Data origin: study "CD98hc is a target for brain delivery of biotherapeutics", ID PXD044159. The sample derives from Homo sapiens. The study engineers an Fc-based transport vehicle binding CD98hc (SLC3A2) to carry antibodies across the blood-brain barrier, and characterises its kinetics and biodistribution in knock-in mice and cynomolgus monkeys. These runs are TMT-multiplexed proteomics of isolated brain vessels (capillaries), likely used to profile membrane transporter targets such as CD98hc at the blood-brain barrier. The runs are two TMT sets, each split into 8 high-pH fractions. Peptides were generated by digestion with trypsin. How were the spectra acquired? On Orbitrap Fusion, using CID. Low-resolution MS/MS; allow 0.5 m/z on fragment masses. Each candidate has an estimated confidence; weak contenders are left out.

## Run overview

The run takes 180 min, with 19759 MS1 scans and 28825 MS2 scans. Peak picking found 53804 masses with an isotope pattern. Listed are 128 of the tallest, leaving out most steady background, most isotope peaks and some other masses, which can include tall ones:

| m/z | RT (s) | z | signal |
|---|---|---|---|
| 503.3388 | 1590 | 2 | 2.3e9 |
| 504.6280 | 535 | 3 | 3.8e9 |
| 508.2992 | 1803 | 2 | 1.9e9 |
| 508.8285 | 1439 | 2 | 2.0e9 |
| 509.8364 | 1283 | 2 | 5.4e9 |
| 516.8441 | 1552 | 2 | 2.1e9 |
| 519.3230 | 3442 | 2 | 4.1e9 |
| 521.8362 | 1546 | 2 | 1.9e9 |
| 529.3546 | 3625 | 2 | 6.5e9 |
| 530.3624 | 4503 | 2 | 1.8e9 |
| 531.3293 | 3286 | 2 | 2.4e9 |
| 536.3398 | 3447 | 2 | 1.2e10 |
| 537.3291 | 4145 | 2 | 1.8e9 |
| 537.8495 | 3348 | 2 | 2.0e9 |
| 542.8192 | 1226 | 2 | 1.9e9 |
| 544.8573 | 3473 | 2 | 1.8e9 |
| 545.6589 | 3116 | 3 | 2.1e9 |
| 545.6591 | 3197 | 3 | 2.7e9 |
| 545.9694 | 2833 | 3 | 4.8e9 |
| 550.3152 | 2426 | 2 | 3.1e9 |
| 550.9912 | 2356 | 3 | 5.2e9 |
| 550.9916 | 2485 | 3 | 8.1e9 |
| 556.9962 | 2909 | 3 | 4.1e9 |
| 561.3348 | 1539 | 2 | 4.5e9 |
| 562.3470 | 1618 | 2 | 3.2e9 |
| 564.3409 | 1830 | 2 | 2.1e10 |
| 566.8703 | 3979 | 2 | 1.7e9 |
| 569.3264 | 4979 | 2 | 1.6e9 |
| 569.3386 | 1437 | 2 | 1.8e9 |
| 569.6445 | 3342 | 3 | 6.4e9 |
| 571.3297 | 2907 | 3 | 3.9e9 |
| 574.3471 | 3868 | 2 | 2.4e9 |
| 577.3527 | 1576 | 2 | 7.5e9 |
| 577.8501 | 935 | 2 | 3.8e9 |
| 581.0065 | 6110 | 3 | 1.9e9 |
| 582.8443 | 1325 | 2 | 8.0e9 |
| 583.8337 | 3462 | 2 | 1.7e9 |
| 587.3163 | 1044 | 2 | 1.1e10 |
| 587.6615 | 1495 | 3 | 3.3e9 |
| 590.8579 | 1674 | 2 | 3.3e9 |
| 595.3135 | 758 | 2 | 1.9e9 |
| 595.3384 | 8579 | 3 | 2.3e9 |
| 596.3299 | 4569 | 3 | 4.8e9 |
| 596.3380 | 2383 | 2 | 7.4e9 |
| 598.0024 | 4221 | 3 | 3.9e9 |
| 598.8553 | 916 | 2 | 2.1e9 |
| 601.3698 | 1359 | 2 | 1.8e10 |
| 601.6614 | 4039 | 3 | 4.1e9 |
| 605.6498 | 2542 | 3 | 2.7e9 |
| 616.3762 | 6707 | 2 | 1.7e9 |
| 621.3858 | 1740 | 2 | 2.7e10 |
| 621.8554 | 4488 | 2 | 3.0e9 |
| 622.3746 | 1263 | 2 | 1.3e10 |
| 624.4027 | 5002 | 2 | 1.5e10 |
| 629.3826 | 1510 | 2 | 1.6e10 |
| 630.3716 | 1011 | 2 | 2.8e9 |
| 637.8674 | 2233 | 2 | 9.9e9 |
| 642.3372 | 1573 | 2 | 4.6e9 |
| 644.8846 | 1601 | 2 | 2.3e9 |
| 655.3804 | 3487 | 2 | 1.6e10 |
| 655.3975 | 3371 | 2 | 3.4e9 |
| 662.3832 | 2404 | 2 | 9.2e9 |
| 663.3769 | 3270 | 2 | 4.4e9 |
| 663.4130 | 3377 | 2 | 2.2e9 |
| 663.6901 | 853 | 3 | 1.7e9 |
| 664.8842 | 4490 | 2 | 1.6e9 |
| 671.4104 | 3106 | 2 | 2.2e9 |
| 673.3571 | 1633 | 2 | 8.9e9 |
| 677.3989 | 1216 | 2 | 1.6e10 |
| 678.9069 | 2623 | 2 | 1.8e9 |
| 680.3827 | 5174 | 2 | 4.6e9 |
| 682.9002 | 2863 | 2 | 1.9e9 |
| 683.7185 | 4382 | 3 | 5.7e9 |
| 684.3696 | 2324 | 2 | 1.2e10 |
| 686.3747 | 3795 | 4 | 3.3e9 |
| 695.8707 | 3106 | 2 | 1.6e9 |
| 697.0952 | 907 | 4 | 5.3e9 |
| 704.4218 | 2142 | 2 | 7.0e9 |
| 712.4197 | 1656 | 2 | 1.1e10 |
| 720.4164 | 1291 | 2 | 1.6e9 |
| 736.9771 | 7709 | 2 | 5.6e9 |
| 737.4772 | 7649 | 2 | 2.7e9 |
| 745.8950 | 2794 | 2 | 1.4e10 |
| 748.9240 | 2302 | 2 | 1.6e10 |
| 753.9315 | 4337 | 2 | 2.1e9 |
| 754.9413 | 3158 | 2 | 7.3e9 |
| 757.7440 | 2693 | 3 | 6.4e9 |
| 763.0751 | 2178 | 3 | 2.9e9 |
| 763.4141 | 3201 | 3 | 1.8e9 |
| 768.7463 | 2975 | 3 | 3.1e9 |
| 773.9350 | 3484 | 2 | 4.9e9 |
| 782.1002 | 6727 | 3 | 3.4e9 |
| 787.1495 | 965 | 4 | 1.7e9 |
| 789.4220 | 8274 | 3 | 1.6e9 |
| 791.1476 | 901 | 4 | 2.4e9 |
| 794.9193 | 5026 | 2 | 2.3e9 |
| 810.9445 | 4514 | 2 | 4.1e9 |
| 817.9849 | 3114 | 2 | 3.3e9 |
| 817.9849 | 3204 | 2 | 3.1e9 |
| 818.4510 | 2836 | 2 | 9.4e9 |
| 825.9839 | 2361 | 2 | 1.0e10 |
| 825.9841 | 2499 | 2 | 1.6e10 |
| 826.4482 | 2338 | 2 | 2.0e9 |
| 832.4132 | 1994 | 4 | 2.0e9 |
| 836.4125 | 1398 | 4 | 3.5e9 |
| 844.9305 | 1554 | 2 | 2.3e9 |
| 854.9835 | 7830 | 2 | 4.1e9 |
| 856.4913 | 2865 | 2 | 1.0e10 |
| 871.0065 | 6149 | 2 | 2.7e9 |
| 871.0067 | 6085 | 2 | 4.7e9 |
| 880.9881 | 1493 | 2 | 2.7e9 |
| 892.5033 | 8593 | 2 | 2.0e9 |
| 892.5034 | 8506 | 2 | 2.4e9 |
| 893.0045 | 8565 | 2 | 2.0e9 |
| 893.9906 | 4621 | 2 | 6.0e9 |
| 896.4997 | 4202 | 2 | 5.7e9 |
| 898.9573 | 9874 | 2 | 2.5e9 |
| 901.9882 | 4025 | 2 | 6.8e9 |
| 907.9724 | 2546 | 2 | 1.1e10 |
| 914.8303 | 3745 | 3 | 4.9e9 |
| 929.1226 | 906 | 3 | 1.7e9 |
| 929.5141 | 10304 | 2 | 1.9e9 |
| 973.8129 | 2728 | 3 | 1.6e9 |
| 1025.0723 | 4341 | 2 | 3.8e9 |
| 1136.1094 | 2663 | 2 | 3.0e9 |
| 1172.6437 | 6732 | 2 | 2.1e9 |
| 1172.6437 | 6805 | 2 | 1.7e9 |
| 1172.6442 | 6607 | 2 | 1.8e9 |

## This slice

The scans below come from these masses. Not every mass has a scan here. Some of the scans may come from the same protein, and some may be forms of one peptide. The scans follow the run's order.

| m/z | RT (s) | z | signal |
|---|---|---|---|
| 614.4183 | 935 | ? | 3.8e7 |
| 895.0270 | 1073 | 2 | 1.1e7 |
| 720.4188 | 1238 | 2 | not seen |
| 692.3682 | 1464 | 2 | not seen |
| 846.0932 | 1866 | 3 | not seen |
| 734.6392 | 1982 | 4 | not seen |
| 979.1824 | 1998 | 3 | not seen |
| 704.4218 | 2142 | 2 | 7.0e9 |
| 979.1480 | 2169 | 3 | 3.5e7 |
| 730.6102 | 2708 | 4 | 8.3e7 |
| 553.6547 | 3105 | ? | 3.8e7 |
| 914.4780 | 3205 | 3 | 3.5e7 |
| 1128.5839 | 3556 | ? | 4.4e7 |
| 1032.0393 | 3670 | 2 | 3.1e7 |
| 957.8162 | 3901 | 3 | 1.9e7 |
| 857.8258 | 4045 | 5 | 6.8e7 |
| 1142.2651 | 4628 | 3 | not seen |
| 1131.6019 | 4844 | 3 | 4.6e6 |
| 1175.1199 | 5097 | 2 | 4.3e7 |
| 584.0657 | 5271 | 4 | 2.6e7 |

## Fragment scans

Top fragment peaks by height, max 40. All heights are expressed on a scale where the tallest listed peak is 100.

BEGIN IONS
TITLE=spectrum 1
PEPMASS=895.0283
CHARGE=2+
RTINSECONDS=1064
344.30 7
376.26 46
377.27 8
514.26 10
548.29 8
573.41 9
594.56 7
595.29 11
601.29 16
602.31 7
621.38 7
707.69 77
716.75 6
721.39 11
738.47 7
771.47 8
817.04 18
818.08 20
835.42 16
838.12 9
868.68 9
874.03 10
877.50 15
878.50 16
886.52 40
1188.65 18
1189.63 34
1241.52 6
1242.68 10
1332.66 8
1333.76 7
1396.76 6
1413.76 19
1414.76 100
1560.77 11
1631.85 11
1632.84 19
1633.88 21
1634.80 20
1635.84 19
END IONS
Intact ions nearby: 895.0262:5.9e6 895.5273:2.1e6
Identified fragments:
m/z 376.26: y1 +K[TMT6plex]
m/z 548.29: y3 +GD
m/z 1188.65: y7
m/z 595.29: y7(2+)
m/z 1332.66: y9 +GS
m/z 344.30: b2 +[TMT6plex]-GG
m/z 514.26: b4 +LG
m/z 601.29: b5 +S
m/z 771.47: b7 +P[Oxidation]G
m/z 1241.52: b9 +P[Oxidation]K[TMT6plex]
m/z 621.38: b9(2+)
m/z 1413.76: b11 +GD
m/z 707.69: b11(2+)
m/z 1396.76: b11-NH3
m/z 573.41: a5
m/z 377.27: y1 isotope
m/z 602.31: b5 isotope
m/z 1333.76: y9 isotope
Suggested sequence: [TMT6plex]-GGLGSP[Oxidation]GP[Oxidation]K[TMT6plex]GDK[TMT6plex] - 0.75; something else - 0.25
Source protein: Collagen alpha-1(III) chain (COL3A1, P02461), if the peptide is right

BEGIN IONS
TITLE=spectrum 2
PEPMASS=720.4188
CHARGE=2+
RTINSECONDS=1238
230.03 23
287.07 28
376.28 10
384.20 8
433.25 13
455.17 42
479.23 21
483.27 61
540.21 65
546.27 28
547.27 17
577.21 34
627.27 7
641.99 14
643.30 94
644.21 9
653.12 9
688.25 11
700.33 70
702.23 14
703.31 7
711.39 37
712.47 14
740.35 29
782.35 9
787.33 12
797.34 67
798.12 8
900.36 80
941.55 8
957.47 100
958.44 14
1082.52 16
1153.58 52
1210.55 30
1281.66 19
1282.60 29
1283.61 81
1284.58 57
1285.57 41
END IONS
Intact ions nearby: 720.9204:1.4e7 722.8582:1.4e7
Identified fragments:
m/z 376.28: y1 +K[TMT6plex]
m/z 433.25: y2 +G
m/z 546.27: y3 +P[Oxidation]
m/z 643.30: y4 +P
m/z 700.33: y5 +G
m/z 787.33: y6 +S
m/z 900.36: y7 +P[Oxidation]
m/z 957.47: y8 +G
m/z 479.23: y8(2+)
m/z 1153.58: y10 +PV
m/z 577.21: y10(2+)
m/z 287.07: b1 +[TMT6plex]-G
m/z 384.20: b2 +P
m/z 483.27: b3 +V
m/z 540.21: b4 +G
m/z 740.35: b6 +P[Oxidation]S
m/z 797.34: b7 +G
m/z 455.17: a3
m/z 711.39: precursor-H2O(2+)
m/z 644.21: y4 isotope
m/z 958.44: y8 isotope
Suggested sequence: [TMT6plex]-GPVGP[Oxidation]SGPP[Oxidation]GK[TMT6plex] - 0.90
Source protein: Collagen alpha-1(III) chain (COL3A1, P02461)

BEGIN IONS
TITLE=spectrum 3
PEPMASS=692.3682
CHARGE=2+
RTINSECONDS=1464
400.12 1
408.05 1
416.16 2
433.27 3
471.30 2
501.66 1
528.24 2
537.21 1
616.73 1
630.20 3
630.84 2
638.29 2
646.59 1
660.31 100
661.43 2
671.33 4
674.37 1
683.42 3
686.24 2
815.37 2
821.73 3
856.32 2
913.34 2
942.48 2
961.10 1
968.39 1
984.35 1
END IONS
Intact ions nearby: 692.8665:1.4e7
Identified fragments:
m/z 471.30: b3 +[TMT6plex]-GLA
m/z 528.24: b4 +G
m/z 683.42: precursor-H2O(2+)
Suggested sequence: [TMT6plex]-GLAGPP[Oxidation]GM[Oxidation]P[Oxidation]GPR - 0.20; [TMT6plex]-GLAGP[Oxidation]P[Oxidation]GMP[Oxidation]GPR - 0.15; something else - 0.65
The fragments leave the site open.
Source protein: Collagen alpha-1(III) chain (COL3A1, P02461), if the peptide is right

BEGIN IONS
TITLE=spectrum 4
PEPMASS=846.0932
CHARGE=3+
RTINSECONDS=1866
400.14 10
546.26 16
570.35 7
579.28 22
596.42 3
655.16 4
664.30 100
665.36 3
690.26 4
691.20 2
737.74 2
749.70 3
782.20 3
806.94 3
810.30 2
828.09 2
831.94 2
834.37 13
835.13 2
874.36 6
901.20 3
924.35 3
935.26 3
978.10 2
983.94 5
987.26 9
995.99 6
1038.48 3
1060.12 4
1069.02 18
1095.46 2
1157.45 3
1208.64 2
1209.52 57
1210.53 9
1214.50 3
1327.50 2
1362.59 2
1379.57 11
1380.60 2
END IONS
Identified fragments:
m/z 546.26: y3 +P[Oxidation]GK[TMT6plex]
m/z 874.36: y7
m/z 1157.45: y10 +P[Oxidation]P[Oxidation]G
m/z 579.28: y10(2+)
m/z 1214.50: y11 +G
m/z 1327.50: y12 +P[Oxidation]
m/z 664.30: y12(2+)
m/z 749.70: y14(2+) +GN
m/z 806.94: y15(2+) +N
m/z 935.26: y18(2+) +P[Oxidation]GS
m/z 983.94: y19(2+) +P
m/z 1069.02: y21(2+) +P[Oxidation]G
m/z 400.14: b2 +[TMT6plex]-GL
m/z 570.35: b4 +P[Oxidation]G
m/z 924.35: b8
m/z 1038.48: b9 +N
m/z 1095.46: b10 +G
m/z 1209.52: b11 +N
m/z 1379.57: b13 +P[Oxidation]G
m/z 831.94: b16(2+) +P[Oxidation]P[Oxidation]G
m/z 995.99: b20(2+)
m/z 596.42: b11-H2O(2+)
m/z 1362.59: b13-NH3
m/z 987.26: b20-H2O(2+) or b20-NH3(2+)
m/z 1210.53: b11 isotope
m/z 1380.60: b13 isotope
Suggested sequence: [TMT6plex]-GLP[Oxidation]GPP[Oxidation]GSNGNP[Oxidation]GP[Oxidation]P[Oxidation]GPSGSP[Oxidation]GK[TMT6plex] - 0.65; something else - 0.35
Source protein: Collagen alpha-1(III) chain (COL3A1, P02461), if the peptide is right

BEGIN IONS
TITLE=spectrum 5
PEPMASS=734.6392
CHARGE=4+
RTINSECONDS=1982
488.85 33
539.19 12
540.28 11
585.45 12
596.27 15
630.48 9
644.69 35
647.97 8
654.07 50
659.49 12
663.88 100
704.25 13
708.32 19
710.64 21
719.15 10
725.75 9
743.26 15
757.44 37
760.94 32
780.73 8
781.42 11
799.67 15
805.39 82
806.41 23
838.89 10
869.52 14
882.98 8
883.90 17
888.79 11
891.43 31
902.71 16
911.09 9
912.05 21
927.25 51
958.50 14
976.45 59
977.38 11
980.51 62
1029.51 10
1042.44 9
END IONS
Identified fragments:
m/z 539.19: y5
m/z 596.27: y6 +G
m/z 976.45: y10
m/z 488.85: y10(2+)
m/z 708.32: y15(2+)
m/z 1029.51: y19(2+)
m/z 719.15: y20(3+) +P
m/z 781.42: b7
m/z 760.94: b12(2+)
m/z 912.05: b16(2+)
m/z 980.51: b17(2+) +H
m/z 654.07: b17(3+)
m/z 743.26: b20(3+) +P[Oxidation]GP
m/z 958.50: y10-H2O
m/z 647.97: b17-H2O(3+)
m/z 799.67: y23(3+) or b22(3+)
m/z 883.90: b15(2+) or y26(3+)
m/z 977.38: y10 isotope
Suggested sequence: [TMT6plex]-GPVGPSGPP[Oxidation]GK[TMT6plex]DGTSGHP[Oxidation]GPIGPP[Oxidation]GPR - 0.65; something else - 0.35
Source protein: Collagen alpha-1(III) chain (COL3A1, P02461), if the peptide is right

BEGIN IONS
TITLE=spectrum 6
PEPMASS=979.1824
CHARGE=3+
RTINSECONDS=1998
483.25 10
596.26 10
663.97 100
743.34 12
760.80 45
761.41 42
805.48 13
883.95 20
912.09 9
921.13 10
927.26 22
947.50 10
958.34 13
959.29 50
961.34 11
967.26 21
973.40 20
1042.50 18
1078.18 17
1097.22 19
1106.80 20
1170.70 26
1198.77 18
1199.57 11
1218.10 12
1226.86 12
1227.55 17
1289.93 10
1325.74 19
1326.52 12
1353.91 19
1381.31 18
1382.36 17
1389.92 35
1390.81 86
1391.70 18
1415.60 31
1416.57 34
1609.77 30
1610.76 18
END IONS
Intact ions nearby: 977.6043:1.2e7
Identified fragments:
m/z 596.26: y6
m/z 1415.60: y15
m/z 1078.18: y20(2+)
m/z 1106.80: y21(2+) +G
m/z 1198.77: y23(2+) +PS
m/z 1227.55: y24(2+) +G
m/z 483.25: b3 +[TMT6plex]-GPV
m/z 760.80: b12(2+)
m/z 912.09: b16(2+)
m/z 743.34: b20(3+)
m/z 1381.31: b26(2+)
m/z 1218.10: y24-H2O(2+)
m/z 883.95: b15(2+) or y26(3+)
m/z 1170.70: y12 or b21(2+)
m/z 1416.57: y15 isotope
Suggested sequence: [TMT6plex]-GPVGPSGPP[Oxidation]GK[TMT6plex]DGTSGHP[Oxidation]GPIGPP[Oxidation]GPR - 0.25; something else - 0.75
Source protein: Collagen alpha-1(III) chain (COL3A1, P02461), if the peptide is right

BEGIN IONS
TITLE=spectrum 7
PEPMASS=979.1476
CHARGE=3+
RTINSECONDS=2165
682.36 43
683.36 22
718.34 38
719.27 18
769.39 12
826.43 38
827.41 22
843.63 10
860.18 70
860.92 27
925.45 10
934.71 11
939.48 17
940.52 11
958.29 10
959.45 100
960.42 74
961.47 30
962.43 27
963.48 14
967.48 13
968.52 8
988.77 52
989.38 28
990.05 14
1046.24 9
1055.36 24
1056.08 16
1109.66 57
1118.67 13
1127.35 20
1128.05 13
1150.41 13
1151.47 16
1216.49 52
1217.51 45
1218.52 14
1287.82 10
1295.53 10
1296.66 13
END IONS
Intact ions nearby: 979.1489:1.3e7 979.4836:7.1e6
Identified fragments:
m/z 683.36: y7
m/z 827.41: y9 +GS
m/z 860.18: y19(2+)
m/z 988.77: y22(2+) +P[Oxidation]GS
m/z 1109.66: y25(2+) +P[Oxidation]GA
m/z 718.34: b5
m/z 959.45: b8 +P[Oxidation]GA
m/z 1216.49: b11 +P[Oxidation]GS
m/z 934.71: b18(2+)
m/z 1127.35: b23(2+)
m/z 925.45: b18-H2O(2+)
m/z 719.27: b5 isotope
m/z 960.42: b8 isotope
m/z 1217.51: b11 isotope
Suggested sequence: [TMT6plex]-GFP[Oxidation]GNP[Oxidation]GAP[Oxidation]GSP[Oxidation]GPAGQQGAIGSP[Oxidation]GP[Oxidation]AGPR - 0.15; [TMT6plex]-GFP[Oxidation]GNP[Oxidation]GAP[Oxidation]GSP[Oxidation]GPAGQQGAIGSP[Oxidation]GPAGP[Oxidation]R - 0.15; something else - 0.70
The fragments leave the site open.
Source protein: Collagen alpha-1(III) chain (COL3A1, P02461), if the peptide is right

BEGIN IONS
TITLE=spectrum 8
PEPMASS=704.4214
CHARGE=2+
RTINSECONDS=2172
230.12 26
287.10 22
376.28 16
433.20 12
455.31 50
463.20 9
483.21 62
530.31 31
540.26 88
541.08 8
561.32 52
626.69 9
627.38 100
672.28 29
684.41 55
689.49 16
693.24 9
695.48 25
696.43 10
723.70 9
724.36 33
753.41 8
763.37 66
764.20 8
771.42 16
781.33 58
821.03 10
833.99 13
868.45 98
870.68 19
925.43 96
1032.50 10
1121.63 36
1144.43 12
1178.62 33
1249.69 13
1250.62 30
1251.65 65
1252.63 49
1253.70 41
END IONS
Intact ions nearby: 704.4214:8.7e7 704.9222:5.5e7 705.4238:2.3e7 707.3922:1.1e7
Relative to scan 2, this peptide measures about 31.99 Da lighter. The peaks in common include scan 2's b1, b3, b4, y1 and y2. Moved by the same mass, divided by the ion's charge: that scan's y7 to 868.45, y8 to 925.43, y8(2+) to 463.20, y10 to 1121.63, y10(2+) to 561.32.
Identified fragments:
m/z 376.28: y1 +K[TMT6plex]
m/z 433.20: y2 +G
m/z 530.31: y3 +P
m/z 627.38: y4 +P
m/z 684.41: y5 +G
m/z 771.42: y6 +S
m/z 868.45: y7 +P
m/z 925.43: y8 +G
m/z 463.20: y8(2+)
m/z 1121.63: y10 +PV
m/z 561.32: y10(2+)
m/z 287.10: b1 +[TMT6plex]-G
m/z 483.21: b3 +PV
m/z 540.26: b4 +G
m/z 724.36: b6 +PS
m/z 781.33: b7 +G
m/z 1032.50: b10 +PPG
m/z 763.37: b7-H2O
m/z 455.31: a3
m/z 753.41: y6-H2O or a7
m/z 695.48: precursor-H2O(2+)
m/z 541.08: b4 isotope
m/z 764.20: b7-H2O isotope
Suggested sequence: [TMT6plex]-GPVGPSGPPGK[TMT6plex] - 0.99
Source protein: Collagen alpha-1(III) chain (COL3A1, P02461)

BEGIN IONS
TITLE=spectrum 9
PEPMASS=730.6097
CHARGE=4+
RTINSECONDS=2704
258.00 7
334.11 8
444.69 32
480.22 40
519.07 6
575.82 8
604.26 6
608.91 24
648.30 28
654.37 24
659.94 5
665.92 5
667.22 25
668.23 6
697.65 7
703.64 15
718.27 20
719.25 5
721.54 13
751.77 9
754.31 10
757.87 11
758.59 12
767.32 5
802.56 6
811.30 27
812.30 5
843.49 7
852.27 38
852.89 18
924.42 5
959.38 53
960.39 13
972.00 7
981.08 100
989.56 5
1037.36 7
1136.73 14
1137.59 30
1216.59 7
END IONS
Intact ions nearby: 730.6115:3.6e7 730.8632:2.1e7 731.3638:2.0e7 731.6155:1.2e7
Identified fragments:
m/z 667.22: y7
m/z 334.11: y7(2+)
m/z 754.31: y8 +S
m/z 811.30: y9 +G
m/z 767.32: y17(2+)
m/z 852.27: y19(2+) +P[Oxidation]G
m/z 981.08: y22(2+) +P[Oxidation]GS
m/z 604.26: b4
m/z 718.27: b5 +N
m/z 444.69: b7(2+) +P[Oxidation]G
m/z 959.38: b8 +A
m/z 1216.59: b11 +P[Oxidation]GS
m/z 608.91: b11(2+)
m/z 758.59: y17-H2O(2+)
m/z 843.49: y19-H2O(2+)
m/z 972.00: y22-H2O(2+)
m/z 989.56: b20-H2O(2+)
m/z 480.22: b8(2+) or y5-NH3
m/z 668.23: y7 isotope
m/z 719.25: b5 isotope
m/z 812.30: y9 isotope
m/z 960.39: b8 isotope
Suggested sequence: [TMT6plex]-GFP[Oxidation]GNP[Oxidation]GAP[Oxidation]GSP[Oxidation]GPAGQQGAIGSP[Oxidation]GPAGPR - 0.30; something else - 0.70
Source protein: Collagen alpha-1(III) chain (COL3A1, P02461), if the peptide is right

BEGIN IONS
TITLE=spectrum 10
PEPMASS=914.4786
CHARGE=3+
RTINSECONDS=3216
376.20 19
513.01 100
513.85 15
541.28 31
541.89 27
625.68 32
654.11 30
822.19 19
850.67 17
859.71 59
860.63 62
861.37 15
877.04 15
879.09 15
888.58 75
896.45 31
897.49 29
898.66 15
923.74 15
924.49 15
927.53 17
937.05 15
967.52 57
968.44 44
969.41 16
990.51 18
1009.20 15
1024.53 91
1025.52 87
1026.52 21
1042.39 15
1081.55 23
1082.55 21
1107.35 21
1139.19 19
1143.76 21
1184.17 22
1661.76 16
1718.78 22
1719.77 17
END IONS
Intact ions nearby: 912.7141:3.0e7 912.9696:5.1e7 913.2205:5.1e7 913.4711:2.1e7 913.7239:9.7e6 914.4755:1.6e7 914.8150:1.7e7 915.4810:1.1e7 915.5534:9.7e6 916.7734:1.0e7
Identified fragments:
m/z 376.20: y1 +K[TMT6plex]
m/z 927.53: y7
m/z 1081.55: y9 +GP
m/z 541.28: y9(2+)
m/z 654.11: y12(2+) +GPA
m/z 923.74: y19(2+)
m/z 896.45: b8
m/z 967.52: b9 +A
m/z 879.09: y18-H2O(2+)
m/z 513.01: y8(2+) or b10(2+)
m/z 850.67: b19-H2O(2+) or y17-H2O(2+)
m/z 859.71: y17(2+) or b19(2+)
m/z 1024.53: y8 or b10
m/z 968.44: b9 isotope
Suggested sequence: [TMT6plex]-GEGGPP[Oxidation]GVAGPP[Oxidation]GGSGPAGPP[Oxidation]GPQGVK[TMT6plex] - 0.30; something else - 0.70
Source protein: Collagen alpha-1(III) chain (COL3A1, P02461), if the peptide is right

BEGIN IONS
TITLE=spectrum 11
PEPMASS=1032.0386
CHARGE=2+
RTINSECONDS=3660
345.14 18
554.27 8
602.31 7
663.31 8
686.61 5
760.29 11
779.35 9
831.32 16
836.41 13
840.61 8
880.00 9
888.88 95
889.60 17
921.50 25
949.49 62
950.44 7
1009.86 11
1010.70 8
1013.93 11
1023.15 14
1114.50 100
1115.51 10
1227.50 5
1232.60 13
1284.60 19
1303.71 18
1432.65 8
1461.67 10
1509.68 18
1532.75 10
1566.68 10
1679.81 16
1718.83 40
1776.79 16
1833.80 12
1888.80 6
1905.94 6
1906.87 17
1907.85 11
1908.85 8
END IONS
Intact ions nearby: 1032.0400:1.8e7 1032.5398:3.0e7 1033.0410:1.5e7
Identified fragments:
m/z 345.14: y3 +P[Oxidation]GR
m/z 602.31: y6 +AGE
m/z 760.29: y8 +GT
m/z 831.32: y9 +A
m/z 1114.50: y12 +P[Oxidation]GL
m/z 1227.50: y13 +L
m/z 1284.60: y14 +G
m/z 1509.68: y16 +PQ
m/z 1566.68: y17 +G
m/z 1679.81: y18 +P[Oxidation]
m/z 840.61: y18(2+)
m/z 1776.79: y19 +P
m/z 888.88: y19(2+)
m/z 554.27: b4
m/z 779.35: b6 +PQ
m/z 836.41: b7 +G
m/z 949.49: b8 +L
m/z 1232.60: b11 +P[Oxidation]GL
m/z 1303.71: b12 +A
m/z 1461.67: b14 +GT
m/z 1532.75: b15 +A
m/z 1718.83: b17 +GE
m/z 1888.80: b19 +P[Oxidation]G
m/z 880.00: y19-H2O(2+)
m/z 921.50: a8
m/z 1023.15: precursor-H2O(2+)
m/z 950.44: b8 isotope
m/z 1115.51: y12 isotope
Suggested sequence: [TMT6plex]-GPP[Oxidation]GPQGLP[Oxidation]GLAGTAGEP[Oxidation]GR - 0.75; something else - 0.25
Source protein: Collagen alpha-1(III) chain (COL3A1, P02461), if the peptide is right

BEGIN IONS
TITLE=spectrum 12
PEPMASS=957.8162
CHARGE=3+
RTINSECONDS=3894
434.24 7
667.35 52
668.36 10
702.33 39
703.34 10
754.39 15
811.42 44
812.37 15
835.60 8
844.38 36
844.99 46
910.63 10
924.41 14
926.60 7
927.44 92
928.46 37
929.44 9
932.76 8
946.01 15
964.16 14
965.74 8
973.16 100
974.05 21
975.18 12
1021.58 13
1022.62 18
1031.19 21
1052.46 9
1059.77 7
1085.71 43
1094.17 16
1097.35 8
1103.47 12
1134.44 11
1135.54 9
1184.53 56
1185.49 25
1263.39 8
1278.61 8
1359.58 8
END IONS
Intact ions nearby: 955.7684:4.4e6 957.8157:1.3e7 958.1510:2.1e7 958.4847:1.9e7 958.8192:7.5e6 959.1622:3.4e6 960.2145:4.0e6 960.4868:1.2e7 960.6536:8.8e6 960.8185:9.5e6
Identified fragments:
m/z 667.35: y7
m/z 754.39: y8 +S
m/z 811.42: y9 +G
m/z 924.41: y10 +I
m/z 1052.46: y12 +GA
m/z 844.38: y19(2+)
m/z 973.16: y22(2+) +P[Oxidation]GS
m/z 1085.71: y25(2+) +PGA
m/z 434.24: b2 +[TMT6plex]-GF
m/z 702.33: b5 +PGN
m/z 927.44: b8 +PGA
m/z 1184.53: b11 +P[Oxidation]GS
m/z 910.63: b18(2+)
m/z 1031.19: b21(2+) +GAI
m/z 1059.77: b22(2+) +G
m/z 1103.47: b23(2+) +S
m/z 835.60: y19-H2O(2+)
m/z 964.16: y22-H2O(2+)
m/z 1094.17: b23-H2O(2+)
m/z 668.36: y7 isotope
m/z 703.34: b5 isotope
m/z 812.37: y9 isotope
m/z 928.46: b8 isotope
m/z 1185.49: b11 isotope
Suggested sequence: [TMT6plex]-GFPGNPGAP[Oxidation]GSPGPAGQQGAIGSP[Oxidation]GPAGPR - 0.35; something else - 0.65
Source protein: Collagen alpha-1(III) chain (COL3A1, P02461), if the peptide is right

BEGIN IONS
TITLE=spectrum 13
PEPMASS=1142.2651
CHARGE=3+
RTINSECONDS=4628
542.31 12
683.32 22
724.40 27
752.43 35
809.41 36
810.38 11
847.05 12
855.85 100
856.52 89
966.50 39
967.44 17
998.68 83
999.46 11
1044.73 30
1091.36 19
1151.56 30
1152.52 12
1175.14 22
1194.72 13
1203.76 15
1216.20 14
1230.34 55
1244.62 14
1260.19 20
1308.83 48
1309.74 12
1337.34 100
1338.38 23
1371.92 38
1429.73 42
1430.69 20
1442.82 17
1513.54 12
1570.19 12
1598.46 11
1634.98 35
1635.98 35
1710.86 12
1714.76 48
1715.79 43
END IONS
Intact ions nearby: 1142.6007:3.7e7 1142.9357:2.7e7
Identified fragments: nothing assigned
Suggested sequence: no reliable match

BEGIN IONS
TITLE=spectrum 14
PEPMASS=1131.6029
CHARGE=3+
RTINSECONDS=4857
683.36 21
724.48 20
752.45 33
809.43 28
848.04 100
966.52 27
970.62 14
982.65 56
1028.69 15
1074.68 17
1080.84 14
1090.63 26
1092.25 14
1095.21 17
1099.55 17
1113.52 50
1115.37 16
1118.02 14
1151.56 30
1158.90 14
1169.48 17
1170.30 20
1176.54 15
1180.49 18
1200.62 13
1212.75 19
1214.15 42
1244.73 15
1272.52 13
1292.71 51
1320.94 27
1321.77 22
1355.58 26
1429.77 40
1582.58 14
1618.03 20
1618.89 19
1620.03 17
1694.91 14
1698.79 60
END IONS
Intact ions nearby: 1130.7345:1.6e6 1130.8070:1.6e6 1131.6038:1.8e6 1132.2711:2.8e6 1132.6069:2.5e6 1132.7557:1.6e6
Identified fragments:
m/z 683.36: y7
m/z 966.52: y10 +P[Oxidation]GL
m/z 1151.56: y13 +GGA
m/z 1694.91: y16 +K[TMT6plex]GE
m/z 848.04: y16(2+)
m/z 982.65: y19(2+) +PGD
m/z 1158.90: y23(2+)
m/z 1292.71: y26(2+) +PP[Oxidation]G
m/z 752.45: b6
m/z 809.43: b7 +G
m/z 1244.73: b12
m/z 1429.77: b14 +GQ
m/z 1698.79: b17 +PGD
m/z 1028.69: b18(2+) +K[TMT6plex]
m/z 1214.15: b23(2+)
m/z 1355.58: b26(2+) +P[Oxidation]GL
m/z 724.48: a6
Suggested sequence: [TMT6plex]-GPTGPIGPP[Oxidation]GPAGQPGDK[TMT6plex]GEGGAP[Oxidation]GLP[Oxidation]GIAGPR - 0.35; something else - 0.65
Source protein: Collagen alpha-1(III) chain (COL3A1, P02461), if the peptide is right

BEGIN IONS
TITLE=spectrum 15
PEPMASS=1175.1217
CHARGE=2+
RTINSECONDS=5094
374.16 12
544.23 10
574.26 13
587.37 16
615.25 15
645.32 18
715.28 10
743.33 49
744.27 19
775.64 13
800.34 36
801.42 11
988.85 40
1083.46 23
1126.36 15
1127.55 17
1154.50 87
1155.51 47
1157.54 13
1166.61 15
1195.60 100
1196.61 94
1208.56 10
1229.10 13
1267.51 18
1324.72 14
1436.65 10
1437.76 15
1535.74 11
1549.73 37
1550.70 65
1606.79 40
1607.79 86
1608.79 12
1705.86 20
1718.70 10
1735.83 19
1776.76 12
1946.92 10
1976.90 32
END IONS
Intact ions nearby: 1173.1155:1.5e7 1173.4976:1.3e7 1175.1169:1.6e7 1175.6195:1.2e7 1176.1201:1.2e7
Identified fragments:
m/z 574.26: y6
m/z 645.32: y7 +A
m/z 1195.60: y13
m/z 1436.65: y16 +P[Oxidation]GA
m/z 1549.73: y17 +P[Oxidation]
m/z 775.64: y17(2+)
m/z 1606.79: y18 +G
m/z 988.85: y22(2+)
m/z 374.16: b2 +[TMT6plex]-GS
m/z 544.23: b4 +P[Oxidation]G
m/z 615.25: b5 +A
m/z 743.33: b6 +Q
m/z 800.34: b7 +G
m/z 1083.46: b10 +P[Oxidation]P[Oxidation]G
m/z 1154.50: b11 +A
m/z 1267.51: b12 +P[Oxidation]
m/z 1324.72: b13 +G
m/z 587.37: a5
m/z 715.28: a6
m/z 1126.36: a11
m/z 744.27: b6 isotope
m/z 801.42: b7 isotope
m/z 1155.51: b11 isotope
m/z 1196.61: y13 isotope
Suggested sequence: [TMT6plex]-GSP[Oxidation]GAQGP[Oxidation]P[Oxidation]GAP[Oxidation]GPLGIAGITGAR - 0.70; something else - 0.30
Source protein: Collagen alpha-1(III) chain (COL3A1, P02461), if the peptide is right

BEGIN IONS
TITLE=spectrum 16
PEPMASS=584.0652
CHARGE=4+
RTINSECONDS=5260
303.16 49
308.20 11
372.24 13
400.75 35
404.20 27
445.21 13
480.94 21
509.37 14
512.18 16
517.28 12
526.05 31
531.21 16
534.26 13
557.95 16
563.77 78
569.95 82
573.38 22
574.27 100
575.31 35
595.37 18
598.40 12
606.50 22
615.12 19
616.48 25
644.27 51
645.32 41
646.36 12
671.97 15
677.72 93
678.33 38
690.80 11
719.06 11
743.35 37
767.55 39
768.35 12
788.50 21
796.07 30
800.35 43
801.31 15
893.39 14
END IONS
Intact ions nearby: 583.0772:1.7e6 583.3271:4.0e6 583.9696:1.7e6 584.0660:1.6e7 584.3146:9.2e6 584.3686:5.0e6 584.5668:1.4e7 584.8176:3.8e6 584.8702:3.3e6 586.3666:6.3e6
Identified fragments:
m/z 303.16: y3 +GAR
m/z 404.20: y4 +T
m/z 517.28: y5 +I
m/z 574.27: y6 +G
m/z 645.32: y7 +A
m/z 598.40: y13(2+)
m/z 719.06: y16(2+) +P[Oxidation]GA
m/z 767.55: y17(2+) +P
m/z 796.07: y18(2+) +G
m/z 743.35: b6
m/z 800.35: b7 +G
m/z 788.50: b16(2+)
m/z 575.31: y6 isotope
m/z 646.36: y7 isotope
m/z 801.31: b7 isotope
Suggested sequence: [TMT6plex]-GSP[Oxidation]GAQGPP[Oxidation]GAP[Oxidation]GPLGIAGITGAR - 0.35; something else - 0.65
Source protein: Collagen alpha-1(III) chain (COL3A1, P02461), if the peptide is right

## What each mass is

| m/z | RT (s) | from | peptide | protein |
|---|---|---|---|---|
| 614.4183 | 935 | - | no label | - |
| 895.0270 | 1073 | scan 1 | [TMT6plex]-GGLGSP[Oxidation]GP[Oxidation]K[TMT6plex]GDK[TMT6plex] (uncertain) | COL3A1, if the peptide is right |
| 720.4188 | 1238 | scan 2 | [TMT6plex]-GPVGP[Oxidation]SGPP[Oxidation]GK[TMT6plex] | COL3A1 |
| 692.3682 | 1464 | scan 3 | [TMT6plex]-GLAGPP[Oxidation]GM[Oxidation]P[Oxidation]GPR (only a guess) | COL3A1, if the peptide is right |
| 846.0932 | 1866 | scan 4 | [TMT6plex]-GLP[Oxidation]GPP[Oxidation]GSNGNP[Oxidation]GP[Oxidation]P[Oxidation]GPSGSP[Oxidation]GK[TMT6plex] (uncertain) | COL3A1, if the peptide is right |
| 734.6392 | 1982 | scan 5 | [TMT6plex]-GPVGPSGPP[Oxidation]GK[TMT6plex]DGTSGHP[Oxidation]GPIGPP[Oxidation]GPR (uncertain) | COL3A1, if the peptide is right |
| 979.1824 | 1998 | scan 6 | [TMT6plex]-GPVGPSGPP[Oxidation]GK[TMT6plex]DGTSGHP[Oxidation]GPIGPP[Oxidation]GPR (only a guess) | COL3A1, if the peptide is right |
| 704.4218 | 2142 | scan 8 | [TMT6plex]-GPVGPSGPPGK[TMT6plex] | COL3A1 |
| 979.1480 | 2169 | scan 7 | [TMT6plex]-GFP[Oxidation]GNP[Oxidation]GAP[Oxidation]GSP[Oxidation]GPAGQQGAIGSP[Oxidation]GP[Oxidation]AGPR (only a guess) | COL3A1, if the peptide is right |
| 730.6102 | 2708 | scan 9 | [TMT6plex]-GFP[Oxidation]GNP[Oxidation]GAP[Oxidation]GSP[Oxidation]GPAGQQGAIGSP[Oxidation]GPAGPR (only a guess) | COL3A1, if the peptide is right |
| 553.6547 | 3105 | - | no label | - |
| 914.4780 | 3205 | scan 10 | [TMT6plex]-GEGGPP[Oxidation]GVAGPP[Oxidation]GGSGPAGPP[Oxidation]GPQGVK[TMT6plex] (only a guess) | COL3A1, if the peptide is right |
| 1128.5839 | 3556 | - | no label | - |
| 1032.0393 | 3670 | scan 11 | [TMT6plex]-GPP[Oxidation]GPQGLP[Oxidation]GLAGTAGEP[Oxidation]GR (uncertain) | COL3A1, if the peptide is right |
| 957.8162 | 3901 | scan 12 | [TMT6plex]-GFPGNPGAP[Oxidation]GSPGPAGQQGAIGSP[Oxidation]GPAGPR (only a guess) | COL3A1, if the peptide is right |
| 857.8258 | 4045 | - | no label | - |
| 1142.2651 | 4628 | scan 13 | no label | - |
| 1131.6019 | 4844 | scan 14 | [TMT6plex]-GPTGPIGPP[Oxidation]GPAGQPGDK[TMT6plex]GEGGAP[Oxidation]GLP[Oxidation]GIAGPR (only a guess) | COL3A1, if the peptide is right |
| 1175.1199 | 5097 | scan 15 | [TMT6plex]-GSP[Oxidation]GAQGP[Oxidation]P[Oxidation]GAP[Oxidation]GPLGIAGITGAR (uncertain) | COL3A1, if the peptide is right |
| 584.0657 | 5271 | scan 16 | [TMT6plex]-GSP[Oxidation]GAQGPP[Oxidation]GAP[Oxidation]GPLGIAGITGAR (only a guess) | COL3A1, if the peptide is right |